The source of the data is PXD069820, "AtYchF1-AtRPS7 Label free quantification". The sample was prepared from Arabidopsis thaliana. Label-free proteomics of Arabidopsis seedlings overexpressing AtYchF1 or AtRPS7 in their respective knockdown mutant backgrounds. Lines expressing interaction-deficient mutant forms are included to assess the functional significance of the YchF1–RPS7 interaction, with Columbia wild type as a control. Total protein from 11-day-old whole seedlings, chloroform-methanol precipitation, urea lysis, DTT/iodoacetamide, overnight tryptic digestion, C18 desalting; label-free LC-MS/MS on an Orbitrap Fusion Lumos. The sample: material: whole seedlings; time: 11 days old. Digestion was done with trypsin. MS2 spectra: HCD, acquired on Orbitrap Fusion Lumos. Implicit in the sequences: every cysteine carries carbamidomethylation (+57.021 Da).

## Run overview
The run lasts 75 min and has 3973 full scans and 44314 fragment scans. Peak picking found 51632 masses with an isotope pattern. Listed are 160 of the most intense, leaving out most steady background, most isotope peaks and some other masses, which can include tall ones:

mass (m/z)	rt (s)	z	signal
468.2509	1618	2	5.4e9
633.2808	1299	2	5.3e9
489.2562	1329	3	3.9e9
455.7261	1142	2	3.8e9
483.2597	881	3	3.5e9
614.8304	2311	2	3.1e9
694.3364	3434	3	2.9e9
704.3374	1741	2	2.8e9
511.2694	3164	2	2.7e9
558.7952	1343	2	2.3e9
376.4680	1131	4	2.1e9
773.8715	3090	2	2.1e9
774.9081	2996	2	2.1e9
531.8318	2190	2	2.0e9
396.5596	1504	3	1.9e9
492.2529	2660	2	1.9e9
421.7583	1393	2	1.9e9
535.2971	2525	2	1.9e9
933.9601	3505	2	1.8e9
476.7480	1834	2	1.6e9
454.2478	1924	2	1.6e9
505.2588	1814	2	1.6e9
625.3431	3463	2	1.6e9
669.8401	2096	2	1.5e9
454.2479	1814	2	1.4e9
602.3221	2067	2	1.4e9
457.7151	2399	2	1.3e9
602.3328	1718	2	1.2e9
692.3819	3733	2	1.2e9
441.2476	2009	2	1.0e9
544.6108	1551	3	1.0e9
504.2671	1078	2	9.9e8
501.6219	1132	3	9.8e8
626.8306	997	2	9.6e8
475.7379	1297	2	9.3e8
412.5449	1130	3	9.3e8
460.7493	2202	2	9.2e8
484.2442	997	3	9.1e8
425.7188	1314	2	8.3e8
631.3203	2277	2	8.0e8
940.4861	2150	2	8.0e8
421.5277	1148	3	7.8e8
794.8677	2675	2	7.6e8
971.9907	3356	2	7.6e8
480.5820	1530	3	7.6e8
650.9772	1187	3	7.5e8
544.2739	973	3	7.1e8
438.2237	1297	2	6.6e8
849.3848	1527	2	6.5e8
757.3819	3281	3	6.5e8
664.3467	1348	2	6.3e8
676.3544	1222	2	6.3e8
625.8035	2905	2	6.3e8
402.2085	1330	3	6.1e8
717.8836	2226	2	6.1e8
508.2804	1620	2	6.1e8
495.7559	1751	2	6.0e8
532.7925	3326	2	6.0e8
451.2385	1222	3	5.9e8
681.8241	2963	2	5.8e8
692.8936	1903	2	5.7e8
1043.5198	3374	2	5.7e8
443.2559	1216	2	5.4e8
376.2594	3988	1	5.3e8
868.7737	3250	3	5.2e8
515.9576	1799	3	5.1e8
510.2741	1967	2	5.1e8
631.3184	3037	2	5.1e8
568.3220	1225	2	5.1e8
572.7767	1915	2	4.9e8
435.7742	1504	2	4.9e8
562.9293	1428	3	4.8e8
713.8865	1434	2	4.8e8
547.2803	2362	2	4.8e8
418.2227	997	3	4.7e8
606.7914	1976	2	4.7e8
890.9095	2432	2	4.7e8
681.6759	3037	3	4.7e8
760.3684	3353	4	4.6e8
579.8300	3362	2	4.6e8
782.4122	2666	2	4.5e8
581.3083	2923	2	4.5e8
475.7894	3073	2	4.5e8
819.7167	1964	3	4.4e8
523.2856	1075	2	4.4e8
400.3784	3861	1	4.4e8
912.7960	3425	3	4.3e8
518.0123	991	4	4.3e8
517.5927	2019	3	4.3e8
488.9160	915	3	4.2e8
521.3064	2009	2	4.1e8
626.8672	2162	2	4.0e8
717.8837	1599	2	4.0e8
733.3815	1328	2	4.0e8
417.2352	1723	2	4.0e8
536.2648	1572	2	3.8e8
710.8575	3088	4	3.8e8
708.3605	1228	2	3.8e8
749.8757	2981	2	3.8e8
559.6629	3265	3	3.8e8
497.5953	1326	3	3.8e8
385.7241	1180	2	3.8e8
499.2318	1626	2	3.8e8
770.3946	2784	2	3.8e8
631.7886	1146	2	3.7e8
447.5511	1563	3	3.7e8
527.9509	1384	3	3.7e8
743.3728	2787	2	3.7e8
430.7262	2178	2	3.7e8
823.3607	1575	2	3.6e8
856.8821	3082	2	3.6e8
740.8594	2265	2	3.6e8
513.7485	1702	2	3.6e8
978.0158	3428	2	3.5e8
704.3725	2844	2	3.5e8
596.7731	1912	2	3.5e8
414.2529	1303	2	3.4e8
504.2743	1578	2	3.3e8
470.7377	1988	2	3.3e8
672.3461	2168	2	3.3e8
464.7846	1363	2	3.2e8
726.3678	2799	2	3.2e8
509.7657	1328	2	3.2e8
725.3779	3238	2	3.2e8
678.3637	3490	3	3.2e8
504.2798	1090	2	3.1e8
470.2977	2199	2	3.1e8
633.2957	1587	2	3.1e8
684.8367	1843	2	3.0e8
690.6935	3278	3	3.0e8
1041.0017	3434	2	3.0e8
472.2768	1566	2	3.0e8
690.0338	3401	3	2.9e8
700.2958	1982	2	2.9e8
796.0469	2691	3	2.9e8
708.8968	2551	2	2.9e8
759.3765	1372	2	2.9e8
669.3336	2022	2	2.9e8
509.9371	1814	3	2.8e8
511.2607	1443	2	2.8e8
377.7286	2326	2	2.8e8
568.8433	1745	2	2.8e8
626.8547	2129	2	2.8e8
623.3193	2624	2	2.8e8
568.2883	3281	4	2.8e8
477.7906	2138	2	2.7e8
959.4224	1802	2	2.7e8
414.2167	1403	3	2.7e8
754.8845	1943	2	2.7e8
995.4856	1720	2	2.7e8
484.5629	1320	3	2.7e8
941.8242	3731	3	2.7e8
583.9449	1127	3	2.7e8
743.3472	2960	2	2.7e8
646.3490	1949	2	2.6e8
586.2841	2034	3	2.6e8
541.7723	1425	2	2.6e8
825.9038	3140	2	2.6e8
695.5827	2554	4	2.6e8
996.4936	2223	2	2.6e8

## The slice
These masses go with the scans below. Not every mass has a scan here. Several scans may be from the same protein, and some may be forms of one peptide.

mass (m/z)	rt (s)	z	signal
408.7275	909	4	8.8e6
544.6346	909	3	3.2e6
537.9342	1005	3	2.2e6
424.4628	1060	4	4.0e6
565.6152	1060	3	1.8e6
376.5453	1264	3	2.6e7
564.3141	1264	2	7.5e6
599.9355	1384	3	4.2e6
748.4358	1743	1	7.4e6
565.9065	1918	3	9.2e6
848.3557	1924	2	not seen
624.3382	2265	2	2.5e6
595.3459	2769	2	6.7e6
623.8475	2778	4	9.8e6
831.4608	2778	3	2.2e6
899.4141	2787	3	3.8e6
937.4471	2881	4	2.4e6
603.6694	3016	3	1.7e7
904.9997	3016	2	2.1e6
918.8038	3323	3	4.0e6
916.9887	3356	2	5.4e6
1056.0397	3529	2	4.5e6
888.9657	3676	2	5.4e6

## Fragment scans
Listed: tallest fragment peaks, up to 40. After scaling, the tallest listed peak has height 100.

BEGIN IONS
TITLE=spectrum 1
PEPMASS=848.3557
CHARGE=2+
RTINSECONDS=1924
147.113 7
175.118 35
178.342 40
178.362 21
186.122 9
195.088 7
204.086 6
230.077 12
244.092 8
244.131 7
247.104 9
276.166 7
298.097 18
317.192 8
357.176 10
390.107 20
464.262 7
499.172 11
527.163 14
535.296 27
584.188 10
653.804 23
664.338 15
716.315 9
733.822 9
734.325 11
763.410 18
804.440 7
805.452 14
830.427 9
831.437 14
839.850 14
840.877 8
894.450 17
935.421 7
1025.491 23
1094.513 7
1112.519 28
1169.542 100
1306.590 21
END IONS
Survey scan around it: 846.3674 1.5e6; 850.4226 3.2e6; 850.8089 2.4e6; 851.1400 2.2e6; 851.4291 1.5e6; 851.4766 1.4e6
Proposed peptide: NDCHGSMMVEAFAAR
P(correct): 99%
Source protein: F17A17.37 protein (ATHA2-1, Q9SFB1)
Annotated peaks:
175.12	y1
317.19	y3
464.26	y4
535.30	y5
664.34	y6
763.41	y7
894.45	y8
1025.49	y9
1112.52	y10
1169.54	y11
1306.59	y12
653.80	y12++
733.82	y13++
230.08	b2
390.11	b3
527.16	b4
584.19	b5
1094.51	y10-H2O
499.17	a4
839.85	p-NH3++
195.09	int. HG
298.10	int. CH
734.33	y13++ M+1

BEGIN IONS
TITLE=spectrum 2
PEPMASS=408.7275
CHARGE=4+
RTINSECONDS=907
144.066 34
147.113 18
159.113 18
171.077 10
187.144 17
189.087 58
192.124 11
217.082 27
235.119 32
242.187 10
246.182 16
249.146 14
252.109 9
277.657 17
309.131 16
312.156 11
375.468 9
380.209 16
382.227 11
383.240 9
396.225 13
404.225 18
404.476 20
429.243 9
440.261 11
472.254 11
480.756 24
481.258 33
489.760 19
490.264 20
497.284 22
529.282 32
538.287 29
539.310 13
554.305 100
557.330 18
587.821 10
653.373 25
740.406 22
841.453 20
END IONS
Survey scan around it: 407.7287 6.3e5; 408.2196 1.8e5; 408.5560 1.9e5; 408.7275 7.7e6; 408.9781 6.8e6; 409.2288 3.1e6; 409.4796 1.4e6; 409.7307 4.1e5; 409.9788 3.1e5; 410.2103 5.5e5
Proposed peptide: DTLKVPHTSVGGGHVK
P(correct): 99%
Source protein: F17A17.37 protein (ATHA2-1, Q9SFB1)
Annotated peaks:
147.11	y1
246.18	y2
383.24	y3
192.12	y3++
440.26	y4
497.28	y5
249.15	y5++
554.31	y6
277.66	y6++
653.37	y7
740.41	y8
841.45	y9
489.76	y10++
538.29	y11++
587.82	y12++
217.08	b2
557.33	b5
396.23	b7++
490.26	b9++
480.76	y10-H2O++
529.28	y11-H2O++
312.16	b3-H2O
481.26	b9-H2O++
189.09	a2
404.23	p-H2O++++
404.48	p-NH3++++
235.12	int. PH
242.19	int. LK
252.11	int. GGH
309.13	int. GGGH

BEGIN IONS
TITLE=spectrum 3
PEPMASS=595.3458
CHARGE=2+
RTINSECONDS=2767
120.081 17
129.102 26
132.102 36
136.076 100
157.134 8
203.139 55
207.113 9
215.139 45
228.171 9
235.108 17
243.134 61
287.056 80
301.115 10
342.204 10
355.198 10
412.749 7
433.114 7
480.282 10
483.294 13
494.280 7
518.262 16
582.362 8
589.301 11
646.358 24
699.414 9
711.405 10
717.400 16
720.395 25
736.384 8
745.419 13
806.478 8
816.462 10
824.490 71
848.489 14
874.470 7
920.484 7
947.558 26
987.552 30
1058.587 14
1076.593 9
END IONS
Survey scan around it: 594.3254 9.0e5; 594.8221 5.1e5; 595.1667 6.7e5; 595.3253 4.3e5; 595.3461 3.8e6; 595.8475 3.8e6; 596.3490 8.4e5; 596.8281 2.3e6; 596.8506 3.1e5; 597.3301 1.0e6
Proposed peptide: LEVKPGSLYAL
P(correct): 99%
Source protein: F17A17.37 protein (ATHA2-1, Q9SFB1)
Annotated peaks:
132.10	y1
203.14	y2
720.40	y7
848.49	y8
947.56	y9
1076.59	y10
243.13	b2
342.20	b3
711.41	b7
824.49	b8
412.75	b8++
987.55	b9
494.28	b9++
1058.59	b10
806.48	b8-H2O
215.14	a2
207.11	int. YA-CO
228.17	int. VK
235.11	int. YA
355.20	int. PGSL
518.26	int. PGSLY
589.30	int. PGSLYA
136.08	imm(Y)

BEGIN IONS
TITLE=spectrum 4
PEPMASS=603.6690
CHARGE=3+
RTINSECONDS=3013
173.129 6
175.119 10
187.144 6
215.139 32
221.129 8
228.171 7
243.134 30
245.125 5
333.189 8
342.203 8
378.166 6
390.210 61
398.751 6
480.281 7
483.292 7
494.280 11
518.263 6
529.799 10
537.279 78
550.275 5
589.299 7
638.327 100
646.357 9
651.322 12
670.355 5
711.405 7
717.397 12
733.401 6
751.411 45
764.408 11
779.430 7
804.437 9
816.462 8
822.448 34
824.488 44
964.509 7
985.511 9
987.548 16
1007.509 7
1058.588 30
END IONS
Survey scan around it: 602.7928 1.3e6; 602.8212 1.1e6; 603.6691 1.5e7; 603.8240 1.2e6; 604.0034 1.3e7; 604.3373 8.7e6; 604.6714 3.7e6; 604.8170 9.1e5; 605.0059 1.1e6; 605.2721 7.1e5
Compared with scan 3, this peptide measures about 619.31 Da heavier. Shared peaks include scan 3's b2, b3, b7, b8, b9, b9++ and b10. Moved by the same mass: scan 3's y1 to 751.41 (y7 here), y2 to 822.45 (y8 here).
Proposed peptide: LEVKPGSLYALTFGASR
P(correct): 99%
Source protein: F17A17.37 protein (ATHA2-1, Q9SFB1)
Annotated peaks:
175.12	y1
333.19	y3
390.21	y4
537.28	y5
638.33	y6
751.41	y7
822.45	y8
985.51	y9
670.36	y13++
243.13	b2
342.20	b3
711.41	b7
824.49	b8
987.55	b9
494.28	b9++
1058.59	b10
529.80	b10++
245.13	y2-NH3
733.40	y7-H2O
804.44	y8-H2O
215.14	a2
228.17	int. VK
518.26	int. PGSLY
589.30	int. PGSLYA

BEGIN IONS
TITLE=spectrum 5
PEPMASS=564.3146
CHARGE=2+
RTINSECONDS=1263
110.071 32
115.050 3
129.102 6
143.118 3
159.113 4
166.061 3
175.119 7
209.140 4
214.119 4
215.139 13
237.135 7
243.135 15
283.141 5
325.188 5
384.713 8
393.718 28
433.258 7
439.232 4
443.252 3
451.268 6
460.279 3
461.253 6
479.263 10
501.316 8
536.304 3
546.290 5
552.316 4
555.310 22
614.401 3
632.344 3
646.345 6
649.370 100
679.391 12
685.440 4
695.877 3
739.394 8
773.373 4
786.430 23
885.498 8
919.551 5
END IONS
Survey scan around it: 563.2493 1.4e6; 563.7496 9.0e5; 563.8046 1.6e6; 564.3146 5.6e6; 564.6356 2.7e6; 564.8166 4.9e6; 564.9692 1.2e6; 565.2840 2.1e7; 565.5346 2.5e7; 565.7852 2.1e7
Proposed peptide: ELVHPIYTR
P(correct): 99%
Source protein: F17A17.37 protein (ATHA2-1, Q9SFB1)
Annotated peaks:
175.12	y1
439.23	y3
552.32	y4
649.37	y5
325.19	y5++
786.43	y6
393.72	y6++
885.50	y7
443.25	y7++
243.14	b2
479.26	b4
632.34	y5-NH3
384.71	y6-H2O++
461.25	b4-H2O
215.14	a2
451.27	a4
555.31	p-H2O++
209.14	int. VH-CO
237.14	int. VH
110.07	imm(H)

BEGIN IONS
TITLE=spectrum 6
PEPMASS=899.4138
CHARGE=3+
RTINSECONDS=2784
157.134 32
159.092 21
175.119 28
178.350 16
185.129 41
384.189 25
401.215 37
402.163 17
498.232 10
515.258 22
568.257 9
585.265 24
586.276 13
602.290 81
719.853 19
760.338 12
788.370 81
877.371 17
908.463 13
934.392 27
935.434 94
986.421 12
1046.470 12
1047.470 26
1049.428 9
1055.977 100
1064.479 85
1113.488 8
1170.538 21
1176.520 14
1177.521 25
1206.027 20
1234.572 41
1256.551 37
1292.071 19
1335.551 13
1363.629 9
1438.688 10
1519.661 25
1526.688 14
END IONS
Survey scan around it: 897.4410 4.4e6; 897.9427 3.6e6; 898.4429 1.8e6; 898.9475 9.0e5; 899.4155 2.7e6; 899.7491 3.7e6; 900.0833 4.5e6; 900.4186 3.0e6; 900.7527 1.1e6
Proposed peptide: IATGQDPSREDYEGIEFWSNPER
P(correct): 99%
Source protein: Pleckstrin homology domain-containing protein 1 (PH1, Q9ST43)
Annotated peaks:
175.12	y1
401.22	y3
515.26	y4
602.29	y5
788.37	y6
935.43	y7
1064.48	y8
1234.57	y10
1363.63	y11
1526.69	y12
1055.98	y17++
1113.49	y18++
1177.52	y19++
1206.03	y20++
1256.55	y21++
1292.07	y22++
185.13	b2
586.28	b6
1170.54	b11
1519.66	b14
760.34	b14++
384.19	y3-NH3
498.23	y4-NH3
585.27	y5-NH3
1046.47	y8-H2O
877.37	y14-NH3++
908.46	b9-H2O
157.13	a2
402.16	int. TGQD
159.09	imm(W)

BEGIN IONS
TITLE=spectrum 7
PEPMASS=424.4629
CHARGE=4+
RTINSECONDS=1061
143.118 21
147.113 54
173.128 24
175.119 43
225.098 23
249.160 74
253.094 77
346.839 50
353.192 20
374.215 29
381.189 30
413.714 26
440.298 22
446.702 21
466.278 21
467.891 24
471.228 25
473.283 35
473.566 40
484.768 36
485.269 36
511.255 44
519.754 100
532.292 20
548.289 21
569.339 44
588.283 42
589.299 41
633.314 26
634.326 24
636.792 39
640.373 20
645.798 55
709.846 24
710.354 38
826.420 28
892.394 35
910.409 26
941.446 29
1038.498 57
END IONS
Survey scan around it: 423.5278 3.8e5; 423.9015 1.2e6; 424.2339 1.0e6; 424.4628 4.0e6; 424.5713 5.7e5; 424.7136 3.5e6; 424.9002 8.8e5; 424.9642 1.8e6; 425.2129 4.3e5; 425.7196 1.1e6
Proposed peptide: YLKDHPDNFRFDK
P(correct): 99%
Source protein: Ferredoxin--NADP reductase, root isozyme 2, chloroplastic (RFNR2, Q9S9P8)
Annotated peaks:
147.11	y1
826.42	y6
413.71	y6++
941.45	y7
471.23	y7++
1038.50	y8
519.75	y8++
346.84	y8+++
588.28	y9++
645.80	y10++
709.85	y11++
473.57	y11+++
511.26	y12+++
548.29	y4-NH3
636.79	y10-H2O++
249.16	a2
225.10	int. DH-CO
253.09	int. DH
381.19	int. KDH
710.35	y11++ M+1

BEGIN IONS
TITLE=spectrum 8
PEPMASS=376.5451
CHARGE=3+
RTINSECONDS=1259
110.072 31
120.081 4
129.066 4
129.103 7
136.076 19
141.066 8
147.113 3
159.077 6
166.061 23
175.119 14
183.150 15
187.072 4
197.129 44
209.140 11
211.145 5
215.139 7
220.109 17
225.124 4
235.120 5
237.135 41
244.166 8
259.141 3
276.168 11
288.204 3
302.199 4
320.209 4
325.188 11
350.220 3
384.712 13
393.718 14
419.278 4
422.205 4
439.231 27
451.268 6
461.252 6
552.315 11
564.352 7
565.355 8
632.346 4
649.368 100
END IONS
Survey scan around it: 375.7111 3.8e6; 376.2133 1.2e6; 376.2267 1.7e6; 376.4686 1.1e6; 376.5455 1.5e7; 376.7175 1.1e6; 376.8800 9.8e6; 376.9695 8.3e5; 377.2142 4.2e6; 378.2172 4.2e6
The same neutral mass as scan 5, at another charge and at about the same time. Shared peaks include that scan's y1, y3, y4, y5, y5++ and y6++.
Proposed peptide: ELVHPIYTR
P(correct): 99%
Source protein: F17A17.37 protein (ATHA2-1, Q9SFB1)
Annotated peaks:
175.12	y1
276.17	y2
439.23	y3
552.32	y4
649.37	y5
325.19	y5++
393.72	y6++
259.14	y2-NH3
422.21	y3-NH3
632.35	y5-NH3
384.71	y6-H2O++
225.12	b2-H2O
461.25	b4-H2O
215.14	a2
183.15	int. PI-CO
209.14	int. VH-CO
211.15	int. PI
235.12	int. HP
237.14	int. VH
350.22	int. LVH
110.07	imm(H)
136.08	imm(Y)

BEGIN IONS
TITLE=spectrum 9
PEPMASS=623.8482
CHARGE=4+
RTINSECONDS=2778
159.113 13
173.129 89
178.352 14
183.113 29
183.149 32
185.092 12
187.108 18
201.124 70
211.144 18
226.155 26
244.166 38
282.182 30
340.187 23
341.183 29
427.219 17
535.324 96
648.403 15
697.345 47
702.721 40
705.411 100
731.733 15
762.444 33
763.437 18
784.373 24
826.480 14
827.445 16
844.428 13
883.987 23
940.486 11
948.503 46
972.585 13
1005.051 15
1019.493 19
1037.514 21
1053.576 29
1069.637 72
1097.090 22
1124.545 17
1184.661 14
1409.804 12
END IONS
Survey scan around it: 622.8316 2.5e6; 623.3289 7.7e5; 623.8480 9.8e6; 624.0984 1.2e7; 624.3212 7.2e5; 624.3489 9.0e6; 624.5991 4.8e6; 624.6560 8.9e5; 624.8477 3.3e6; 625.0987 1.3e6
Proposed peptide: VTVSPIELEDPKDPPLNLYKPK
P(correct): 99%
Source protein: Ferredoxin--NADP reductase, root isozyme 2, chloroplastic (RFNR2, Q9S9P8)
Annotated peaks:
244.17	y2
535.32	y4
648.40	y5
762.44	y6
972.59	y8
1069.64	y9
1184.66	y10
1409.80	y12
705.41	y12++
827.45	y14++
883.99	y15++
948.50	y16++
1005.05	y17++
1053.58	y18++
702.72	y18+++
1097.09	y19++
731.73	y19+++
201.12	b2
226.16	y2-H2O
183.11	b2-H2O
282.18	b3-H2O
173.13	a2
159.11	int. VS-CO
183.15	int. PI-CO
185.09	int. SP
187.11	int. VS
211.14	int. PI
340.19	int. PIE
341.18	int. DPK
427.22	int. SPIE

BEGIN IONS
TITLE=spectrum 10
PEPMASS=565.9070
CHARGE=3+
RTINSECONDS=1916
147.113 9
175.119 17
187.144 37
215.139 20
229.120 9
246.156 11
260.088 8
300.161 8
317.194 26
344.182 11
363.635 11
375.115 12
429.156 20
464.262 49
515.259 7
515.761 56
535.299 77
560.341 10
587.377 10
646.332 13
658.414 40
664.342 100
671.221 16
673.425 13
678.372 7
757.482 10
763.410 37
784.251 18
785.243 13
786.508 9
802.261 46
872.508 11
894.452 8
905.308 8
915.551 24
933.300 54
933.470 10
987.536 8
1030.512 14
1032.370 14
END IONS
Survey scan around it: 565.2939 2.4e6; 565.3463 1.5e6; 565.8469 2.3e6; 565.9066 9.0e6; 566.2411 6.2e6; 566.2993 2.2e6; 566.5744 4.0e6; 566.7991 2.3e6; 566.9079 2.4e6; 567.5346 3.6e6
The same neutral mass as scan 1, in a different charge state and at about the same time. The peaks in common include that scan's y1, y3, y4, y5, y6, y7 and y8.
Proposed peptide: NDCHGSMMVEAFAAR
P(correct): 99%
Source protein: F17A17.37 protein (ATHA2-1, Q9SFB1)
Annotated peaks:
175.12	y1
246.16	y2
317.19	y3
464.26	y4
535.30	y5
664.34	y6
763.41	y7
894.45	y8
671.22	b6
802.26	b7
933.30	b8
1032.37	b9
646.33	y6-H2O
784.25	b7-H2O
785.24	b7-NH3
905.31	a8
229.12	int. VE
Likely also present: SGDDVAVELVK (2+), giving y1 147.11, b3 260.09, b4 375.12, y5 587.38, y6 658.41, y7 757.48, y8 872.51, y9 987.54

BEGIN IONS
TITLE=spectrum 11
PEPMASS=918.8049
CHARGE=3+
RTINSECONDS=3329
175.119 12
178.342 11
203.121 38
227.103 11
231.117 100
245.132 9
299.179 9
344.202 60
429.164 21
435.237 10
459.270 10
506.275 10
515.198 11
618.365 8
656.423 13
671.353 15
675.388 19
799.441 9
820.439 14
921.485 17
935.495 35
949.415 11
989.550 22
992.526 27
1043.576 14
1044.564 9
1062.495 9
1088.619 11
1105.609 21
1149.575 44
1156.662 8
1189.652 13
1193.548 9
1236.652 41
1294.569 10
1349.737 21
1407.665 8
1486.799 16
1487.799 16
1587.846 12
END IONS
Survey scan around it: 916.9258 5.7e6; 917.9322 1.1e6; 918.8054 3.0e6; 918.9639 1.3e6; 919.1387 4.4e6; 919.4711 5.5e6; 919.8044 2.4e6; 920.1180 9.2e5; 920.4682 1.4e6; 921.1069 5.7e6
Proposed peptide: VMLLPESDPNATHIMIATGTGVAPYR
P(correct): 99%
Source protein: Ferredoxin--NADP reductase, root isozyme 2, chloroplastic (RFNR2, Q9S9P8)
Annotated peaks:
175.12	y1
435.24	y3
506.28	y4
820.44	y8
921.49	y9
992.53	y10
1105.61	y11
1236.65	y12
1349.74	y13
1486.80	y14
1587.85	y15
935.50	y18++
1149.58	y22++
231.12	b2
344.20	b3
245.13	y4-NH3++
203.12	a2
227.10	int. PE
429.16	int. PESD
1487.80	y14 M+1

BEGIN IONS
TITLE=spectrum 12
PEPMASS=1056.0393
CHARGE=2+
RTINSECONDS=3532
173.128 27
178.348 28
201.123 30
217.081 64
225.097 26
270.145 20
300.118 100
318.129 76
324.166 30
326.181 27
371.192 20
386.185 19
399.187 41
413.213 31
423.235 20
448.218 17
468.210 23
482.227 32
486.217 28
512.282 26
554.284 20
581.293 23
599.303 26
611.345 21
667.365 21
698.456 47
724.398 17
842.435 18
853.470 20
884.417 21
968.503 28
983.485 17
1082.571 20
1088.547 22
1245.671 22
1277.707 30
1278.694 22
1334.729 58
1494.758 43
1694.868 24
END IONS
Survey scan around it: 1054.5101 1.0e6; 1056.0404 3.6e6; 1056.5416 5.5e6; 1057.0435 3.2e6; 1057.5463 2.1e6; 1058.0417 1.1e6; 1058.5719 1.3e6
Proposed peptide: TDTVSLCGPVIDEIVVSHVA
P(correct): 99%
Source protein: F17A17.37 protein (ATHA2-1, Q9SFB1)
Annotated peaks:
326.18	y3
413.21	y4
512.28	y5
611.35	y6
853.47	y8
968.50	y9
1277.71	y12
1334.73	y13
1494.76	y14
1694.87	y16
217.08	b2
318.13	b3
300.12	b3-H2O
399.19	b4-H2O
486.22	b5-H2O
599.30	b6-H2O
173.13	int. TV-CO
201.12	int. TV
225.10	int. SH
324.17	int. VSH
423.24	int. VVSH
554.28	int. PVIDE
667.37	int. PVIDEI

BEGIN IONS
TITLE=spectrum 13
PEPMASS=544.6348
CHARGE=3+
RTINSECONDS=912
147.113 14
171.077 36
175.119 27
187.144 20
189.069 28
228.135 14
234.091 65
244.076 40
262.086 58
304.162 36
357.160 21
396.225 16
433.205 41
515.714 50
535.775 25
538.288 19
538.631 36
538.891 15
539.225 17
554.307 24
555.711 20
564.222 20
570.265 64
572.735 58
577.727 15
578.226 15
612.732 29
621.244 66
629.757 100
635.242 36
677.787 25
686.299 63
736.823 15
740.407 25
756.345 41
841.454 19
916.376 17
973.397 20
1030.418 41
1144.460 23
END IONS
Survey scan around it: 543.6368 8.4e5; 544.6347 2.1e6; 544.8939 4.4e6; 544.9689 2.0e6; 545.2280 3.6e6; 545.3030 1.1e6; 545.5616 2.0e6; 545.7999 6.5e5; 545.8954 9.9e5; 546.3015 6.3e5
Same neutral mass as scan 2, at another charge and at about the same time. Recurring here: that scan's b7++, y1, y6, y8, y9 and y11++.
Proposed peptide: DTLKVPHTSVGGGHVK
P(correct): 90%
Source protein: F17A17.37 protein (ATHA2-1, Q9SFB1)
Annotated peaks:
147.11	y1
554.31	y6
740.41	y8
841.45	y9
538.29	y11++
396.23	b7++
538.63	p-H2O+++
Likely also present: CTINNGGCWHEER (3+), giving y1 175.12, b2 262.09, y2 304.16, y3 433.21, y4 570.27, y5 756.35, y6 916.38, y7 973.40, y8 1030.42, y9 1144.46

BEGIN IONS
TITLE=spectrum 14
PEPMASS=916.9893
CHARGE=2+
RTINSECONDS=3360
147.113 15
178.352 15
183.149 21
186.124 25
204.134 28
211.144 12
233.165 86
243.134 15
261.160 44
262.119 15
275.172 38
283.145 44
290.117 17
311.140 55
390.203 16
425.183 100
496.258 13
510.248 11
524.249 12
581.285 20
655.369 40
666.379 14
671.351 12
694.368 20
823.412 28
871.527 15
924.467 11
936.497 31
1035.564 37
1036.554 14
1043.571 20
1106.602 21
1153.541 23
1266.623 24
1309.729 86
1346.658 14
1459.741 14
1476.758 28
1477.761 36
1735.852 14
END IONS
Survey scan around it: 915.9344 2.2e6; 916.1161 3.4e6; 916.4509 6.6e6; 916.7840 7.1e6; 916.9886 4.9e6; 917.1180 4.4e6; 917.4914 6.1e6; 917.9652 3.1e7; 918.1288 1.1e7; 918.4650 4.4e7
Proposed peptide: YFNVPFGHAAIELVAGK
P(correct): 99%
Source protein: F17A17.37 protein (ATHA2-1, Q9SFB1)
Annotated peaks:
147.11	y1
204.13	y2
275.17	y3
871.53	y9
1309.73	y13
655.37	y13++
311.14	b2
425.18	b3
524.25	b4
1346.66	b12
1459.74	b13
186.12	y2-H2O
283.15	a2
496.26	a4
243.13	int. IE
262.12	int. FN
510.25	int. PFGHA
581.29	int. PFGHAA
Likely also present: FLEASMAYVSGNPILNDEEYDKLK (3+), giving b2 261.16, b3 390.20, y5 666.38, y7 924.47, y9 1153.54, y10 1266.62, y12 1476.76

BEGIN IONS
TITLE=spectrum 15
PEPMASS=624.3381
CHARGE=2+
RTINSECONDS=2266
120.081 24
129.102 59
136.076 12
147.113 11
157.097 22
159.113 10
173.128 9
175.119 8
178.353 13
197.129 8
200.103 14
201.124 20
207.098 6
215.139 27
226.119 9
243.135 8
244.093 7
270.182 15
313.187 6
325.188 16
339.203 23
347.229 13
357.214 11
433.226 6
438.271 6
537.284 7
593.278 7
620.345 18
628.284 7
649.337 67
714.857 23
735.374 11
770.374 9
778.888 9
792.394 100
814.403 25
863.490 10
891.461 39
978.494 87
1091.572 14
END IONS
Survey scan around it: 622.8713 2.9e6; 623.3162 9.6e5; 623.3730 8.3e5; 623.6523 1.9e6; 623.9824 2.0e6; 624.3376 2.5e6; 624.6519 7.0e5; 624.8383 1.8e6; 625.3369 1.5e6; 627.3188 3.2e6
Proposed peptide: GVISVGDCLTVK
P(correct): 99%
Source protein: Pleckstrin homology domain-containing protein 1 (PH1, Q9ST43)
Annotated peaks:
147.11	y1
347.23	y3
620.35	y5
735.37	y6
792.39	y7
891.46	y8
978.49	y9
1091.57	y10
157.10	b2
270.18	b3
357.21	b4
537.28	y10-H2O++
339.20	b4-H2O
438.27	b5-H2O
129.10	a2
173.13	int. IS-CO
197.13	int. LT-H2O
201.12	int. IS
215.14	int. LT

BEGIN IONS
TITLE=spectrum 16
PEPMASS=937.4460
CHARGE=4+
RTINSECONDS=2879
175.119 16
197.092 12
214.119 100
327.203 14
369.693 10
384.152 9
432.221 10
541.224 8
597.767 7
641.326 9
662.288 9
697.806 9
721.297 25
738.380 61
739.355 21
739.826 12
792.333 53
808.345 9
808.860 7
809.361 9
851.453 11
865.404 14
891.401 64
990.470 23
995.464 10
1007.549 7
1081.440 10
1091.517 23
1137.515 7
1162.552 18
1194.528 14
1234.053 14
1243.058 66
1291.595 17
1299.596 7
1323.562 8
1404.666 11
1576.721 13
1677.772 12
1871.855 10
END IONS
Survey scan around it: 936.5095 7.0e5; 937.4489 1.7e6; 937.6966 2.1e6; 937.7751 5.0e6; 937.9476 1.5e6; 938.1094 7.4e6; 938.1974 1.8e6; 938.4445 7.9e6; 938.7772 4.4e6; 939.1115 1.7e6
Proposed peptide: APGETCHIVIDHDGNLPYWEGQSYGVIPPGENPK
P(correct): 60%
Alternatives: other 40%
Source protein: Ferredoxin--NADP reductase, root isozyme 2, chloroplastic (RFNR2, Q9S9P8), if the peptide is right
Annotated peaks:
641.33	y6
738.38	y7
369.69	y7++
1007.55	y10
808.86	b15++
865.40	b16++
995.46	b18++
809.36	b15++ M+1
Likely also present: VNLPNGDMVGHTGDIEATVVACEAADR (3+), giving y1 175.12, b2 214.12, b3 327.20, y4 432.22, y6 721.30, y7 792.33, y8 891.40, y9 990.47, y10 1091.52, y11 1162.55, y12 1291.60, y15 1576.72, y16 1677.77, y18 1871.86

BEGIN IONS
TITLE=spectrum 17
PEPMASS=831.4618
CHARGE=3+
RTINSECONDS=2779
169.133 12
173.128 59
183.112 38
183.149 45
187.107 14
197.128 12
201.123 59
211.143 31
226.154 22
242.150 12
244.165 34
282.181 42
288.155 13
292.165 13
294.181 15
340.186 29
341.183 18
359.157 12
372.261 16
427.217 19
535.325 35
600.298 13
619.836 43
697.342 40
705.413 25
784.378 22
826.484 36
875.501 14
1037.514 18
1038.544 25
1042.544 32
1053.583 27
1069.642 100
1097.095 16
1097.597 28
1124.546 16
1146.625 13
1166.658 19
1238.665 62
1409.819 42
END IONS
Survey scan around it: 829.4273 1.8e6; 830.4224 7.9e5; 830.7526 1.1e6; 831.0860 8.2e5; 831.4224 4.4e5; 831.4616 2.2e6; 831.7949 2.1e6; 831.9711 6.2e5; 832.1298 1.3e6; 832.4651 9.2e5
Same neutral mass as scan 9, at another charge and at about the same time. The peaks in common include scan 9's b2, y2, y4, y9, y12, y12++, y18++ and y19++.
Proposed peptide: VTVSPIELEDPKDPPLNLYKPK
P(correct): 90%
Source protein: Ferredoxin--NADP reductase, root isozyme 2, chloroplastic (RFNR2, Q9S9P8)
Annotated peaks:
244.17	y2
372.26	y3
535.33	y4
1069.64	y9
1409.82	y12
705.41	y12++
1053.58	y18++
1097.10	y19++
1146.63	y20++
201.12	b2
226.15	y2-H2O
1166.66	y10-H2O
183.11	b2-H2O
282.18	b3-H2O
173.13	a2
183.15	int. PI-CO
187.11	int. VS
211.14	int. PI
288.16	int. TVS
292.17	int. YK
340.19	int. PIE
341.18	int. DPK
427.22	int. SPIE
697.34	int. PIELED
1097.60	y19++ M+1

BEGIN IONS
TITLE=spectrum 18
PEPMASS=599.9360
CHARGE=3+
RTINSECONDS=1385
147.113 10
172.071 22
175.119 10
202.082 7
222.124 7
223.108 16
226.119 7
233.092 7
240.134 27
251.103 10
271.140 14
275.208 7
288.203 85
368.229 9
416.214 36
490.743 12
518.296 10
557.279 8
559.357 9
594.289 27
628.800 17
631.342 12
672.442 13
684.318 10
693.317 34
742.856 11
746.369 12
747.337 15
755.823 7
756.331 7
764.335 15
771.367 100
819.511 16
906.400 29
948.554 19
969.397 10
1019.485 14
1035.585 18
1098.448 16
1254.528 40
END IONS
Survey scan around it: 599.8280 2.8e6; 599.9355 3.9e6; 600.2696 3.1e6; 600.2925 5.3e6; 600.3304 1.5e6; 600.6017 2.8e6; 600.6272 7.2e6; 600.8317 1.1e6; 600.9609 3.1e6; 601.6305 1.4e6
Proposed peptide: NGVCSNFLCDSKPGDK
P(correct): 99%
Source protein: Ferredoxin--NADP reductase, root isozyme 2, chloroplastic (RFNR2, Q9S9P8)
Annotated peaks:
147.11	y1
416.21	y4
631.34	y6
746.37	y7
906.40	y8
1019.49	y9
684.32	y12++
764.34	y13++
172.07	b2
271.14	b3
755.82	y13-NH3++
756.33	y13-NH3++ M+1
Likely also present: YSEFLNAVKK (2+), giving b2 251.10, y2 275.21, y5 559.36, y6 672.44, y7 819.51, y8 948.55, y9 1035.59

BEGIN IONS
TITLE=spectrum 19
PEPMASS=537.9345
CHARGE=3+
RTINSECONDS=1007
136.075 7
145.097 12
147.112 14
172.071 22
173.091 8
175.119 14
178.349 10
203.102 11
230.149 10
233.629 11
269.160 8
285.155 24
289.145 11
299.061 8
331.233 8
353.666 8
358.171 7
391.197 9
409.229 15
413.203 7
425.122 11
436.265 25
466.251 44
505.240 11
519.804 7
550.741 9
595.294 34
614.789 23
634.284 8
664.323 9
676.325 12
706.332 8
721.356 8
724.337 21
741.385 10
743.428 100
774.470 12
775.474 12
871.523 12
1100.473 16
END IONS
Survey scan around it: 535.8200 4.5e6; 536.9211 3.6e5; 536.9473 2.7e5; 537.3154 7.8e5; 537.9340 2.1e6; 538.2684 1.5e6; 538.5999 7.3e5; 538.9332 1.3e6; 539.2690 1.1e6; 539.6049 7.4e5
Proposed peptide: GNLVKN[Deamidated]GGFEEGPHR
P(correct): 95%
Source protein: F17A17.37 protein (ATHA2-1, Q9SFB1)
Annotated peaks:
175.12	y1
409.23	y3
466.25	y4
233.63	y4++
595.29	y5
724.34	y6
1100.47	y10
550.74	y10++
614.79	y11++
664.32	y12++
172.07	b2
285.16	b3
741.39	b8
289.15	y5-H2O++
706.33	y6-H2O
353.67	y6-H2O++
358.17	int. KN[Deamidated]GG

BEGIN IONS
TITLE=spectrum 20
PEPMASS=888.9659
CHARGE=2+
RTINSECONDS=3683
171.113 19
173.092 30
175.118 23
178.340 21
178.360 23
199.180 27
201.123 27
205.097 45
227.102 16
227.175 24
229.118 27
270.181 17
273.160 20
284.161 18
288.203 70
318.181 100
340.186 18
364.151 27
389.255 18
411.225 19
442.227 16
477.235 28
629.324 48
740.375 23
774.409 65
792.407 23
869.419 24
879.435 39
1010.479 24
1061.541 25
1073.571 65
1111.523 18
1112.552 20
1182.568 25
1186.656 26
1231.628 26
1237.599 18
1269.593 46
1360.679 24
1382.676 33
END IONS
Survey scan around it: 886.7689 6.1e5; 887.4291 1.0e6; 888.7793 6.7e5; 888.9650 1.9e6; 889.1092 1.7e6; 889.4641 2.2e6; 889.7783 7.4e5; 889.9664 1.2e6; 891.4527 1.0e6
Proposed peptide: no peptide assigned

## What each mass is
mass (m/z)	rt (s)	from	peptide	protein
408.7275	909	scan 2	DTLKVPHTSVGGGHVK	ATHA2-1
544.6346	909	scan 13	DTLKVPHTSVGGGHVK	ATHA2-1
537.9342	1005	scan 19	GNLVKN[Deamidated]GGFEEGPHR	ATHA2-1
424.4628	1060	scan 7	YLKDHPDNFRFDK	RFNR2
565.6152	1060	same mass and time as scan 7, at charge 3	YLKDHPDNFRFDK	RFNR2
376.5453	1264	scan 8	ELVHPIYTR	ATHA2-1
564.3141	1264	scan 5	ELVHPIYTR	ATHA2-1
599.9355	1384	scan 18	NGVCSNFLCDSKPGDK	RFNR2
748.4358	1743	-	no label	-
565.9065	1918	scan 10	NDCHGSMMVEAFAAR	ATHA2-1
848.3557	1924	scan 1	NDCHGSMMVEAFAAR	ATHA2-1
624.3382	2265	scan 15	GVISVGDCLTVK	PH1
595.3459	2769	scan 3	LEVKPGSLYAL	ATHA2-1
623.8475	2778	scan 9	VTVSPIELEDPKDPPLNLYKPK	RFNR2
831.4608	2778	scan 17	VTVSPIELEDPKDPPLNLYKPK	RFNR2
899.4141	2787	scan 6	IATGQDPSREDYEGIEFWSNPER	PH1
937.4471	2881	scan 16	APGETCHIVIDHDGNLPYWEGQSYGVIPPGENPK (uncertain)	RFNR2, if the peptide is right
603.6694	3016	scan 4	LEVKPGSLYALTFGASR	ATHA2-1
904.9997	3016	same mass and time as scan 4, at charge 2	LEVKPGSLYALTFGASR	ATHA2-1
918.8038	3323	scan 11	VMLLPESDPNATHIMIATGTGVAPYR	RFNR2
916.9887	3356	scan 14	YFNVPFGHAAIELVAGK	ATHA2-1
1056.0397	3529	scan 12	TDTVSLCGPVIDEIVVSHVA	ATHA2-1
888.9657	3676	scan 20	no label	-

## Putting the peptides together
- Scans 1, 2, 3, 4, 5, 8, 10, 12, 13, 14 and 19: 8 peptides of F17A17.37 protein (ATHA2-1, Q9SFB1). These scans cover residues 98-114, 184-207, 246-262, 289-319 and 346-365 of its 365 residues.
- Scans 6 and 15: 2 peptides of Pleckstrin homology domain-containing protein 1 (PH1, Q9ST43). These scans cover residues 7-29 and 73-84 of its 145 residues.
- Scans 7, 9, 11, 17 and 18: 4 peptides of Ferredoxin--NADP reductase, root isozyme 2, chloroplastic (RFNR2, Q9S9P8). These scans cover residues 76-97, 197-212, 222-247 and 288-300 of its 382 residues. Scan 16 may belong here too.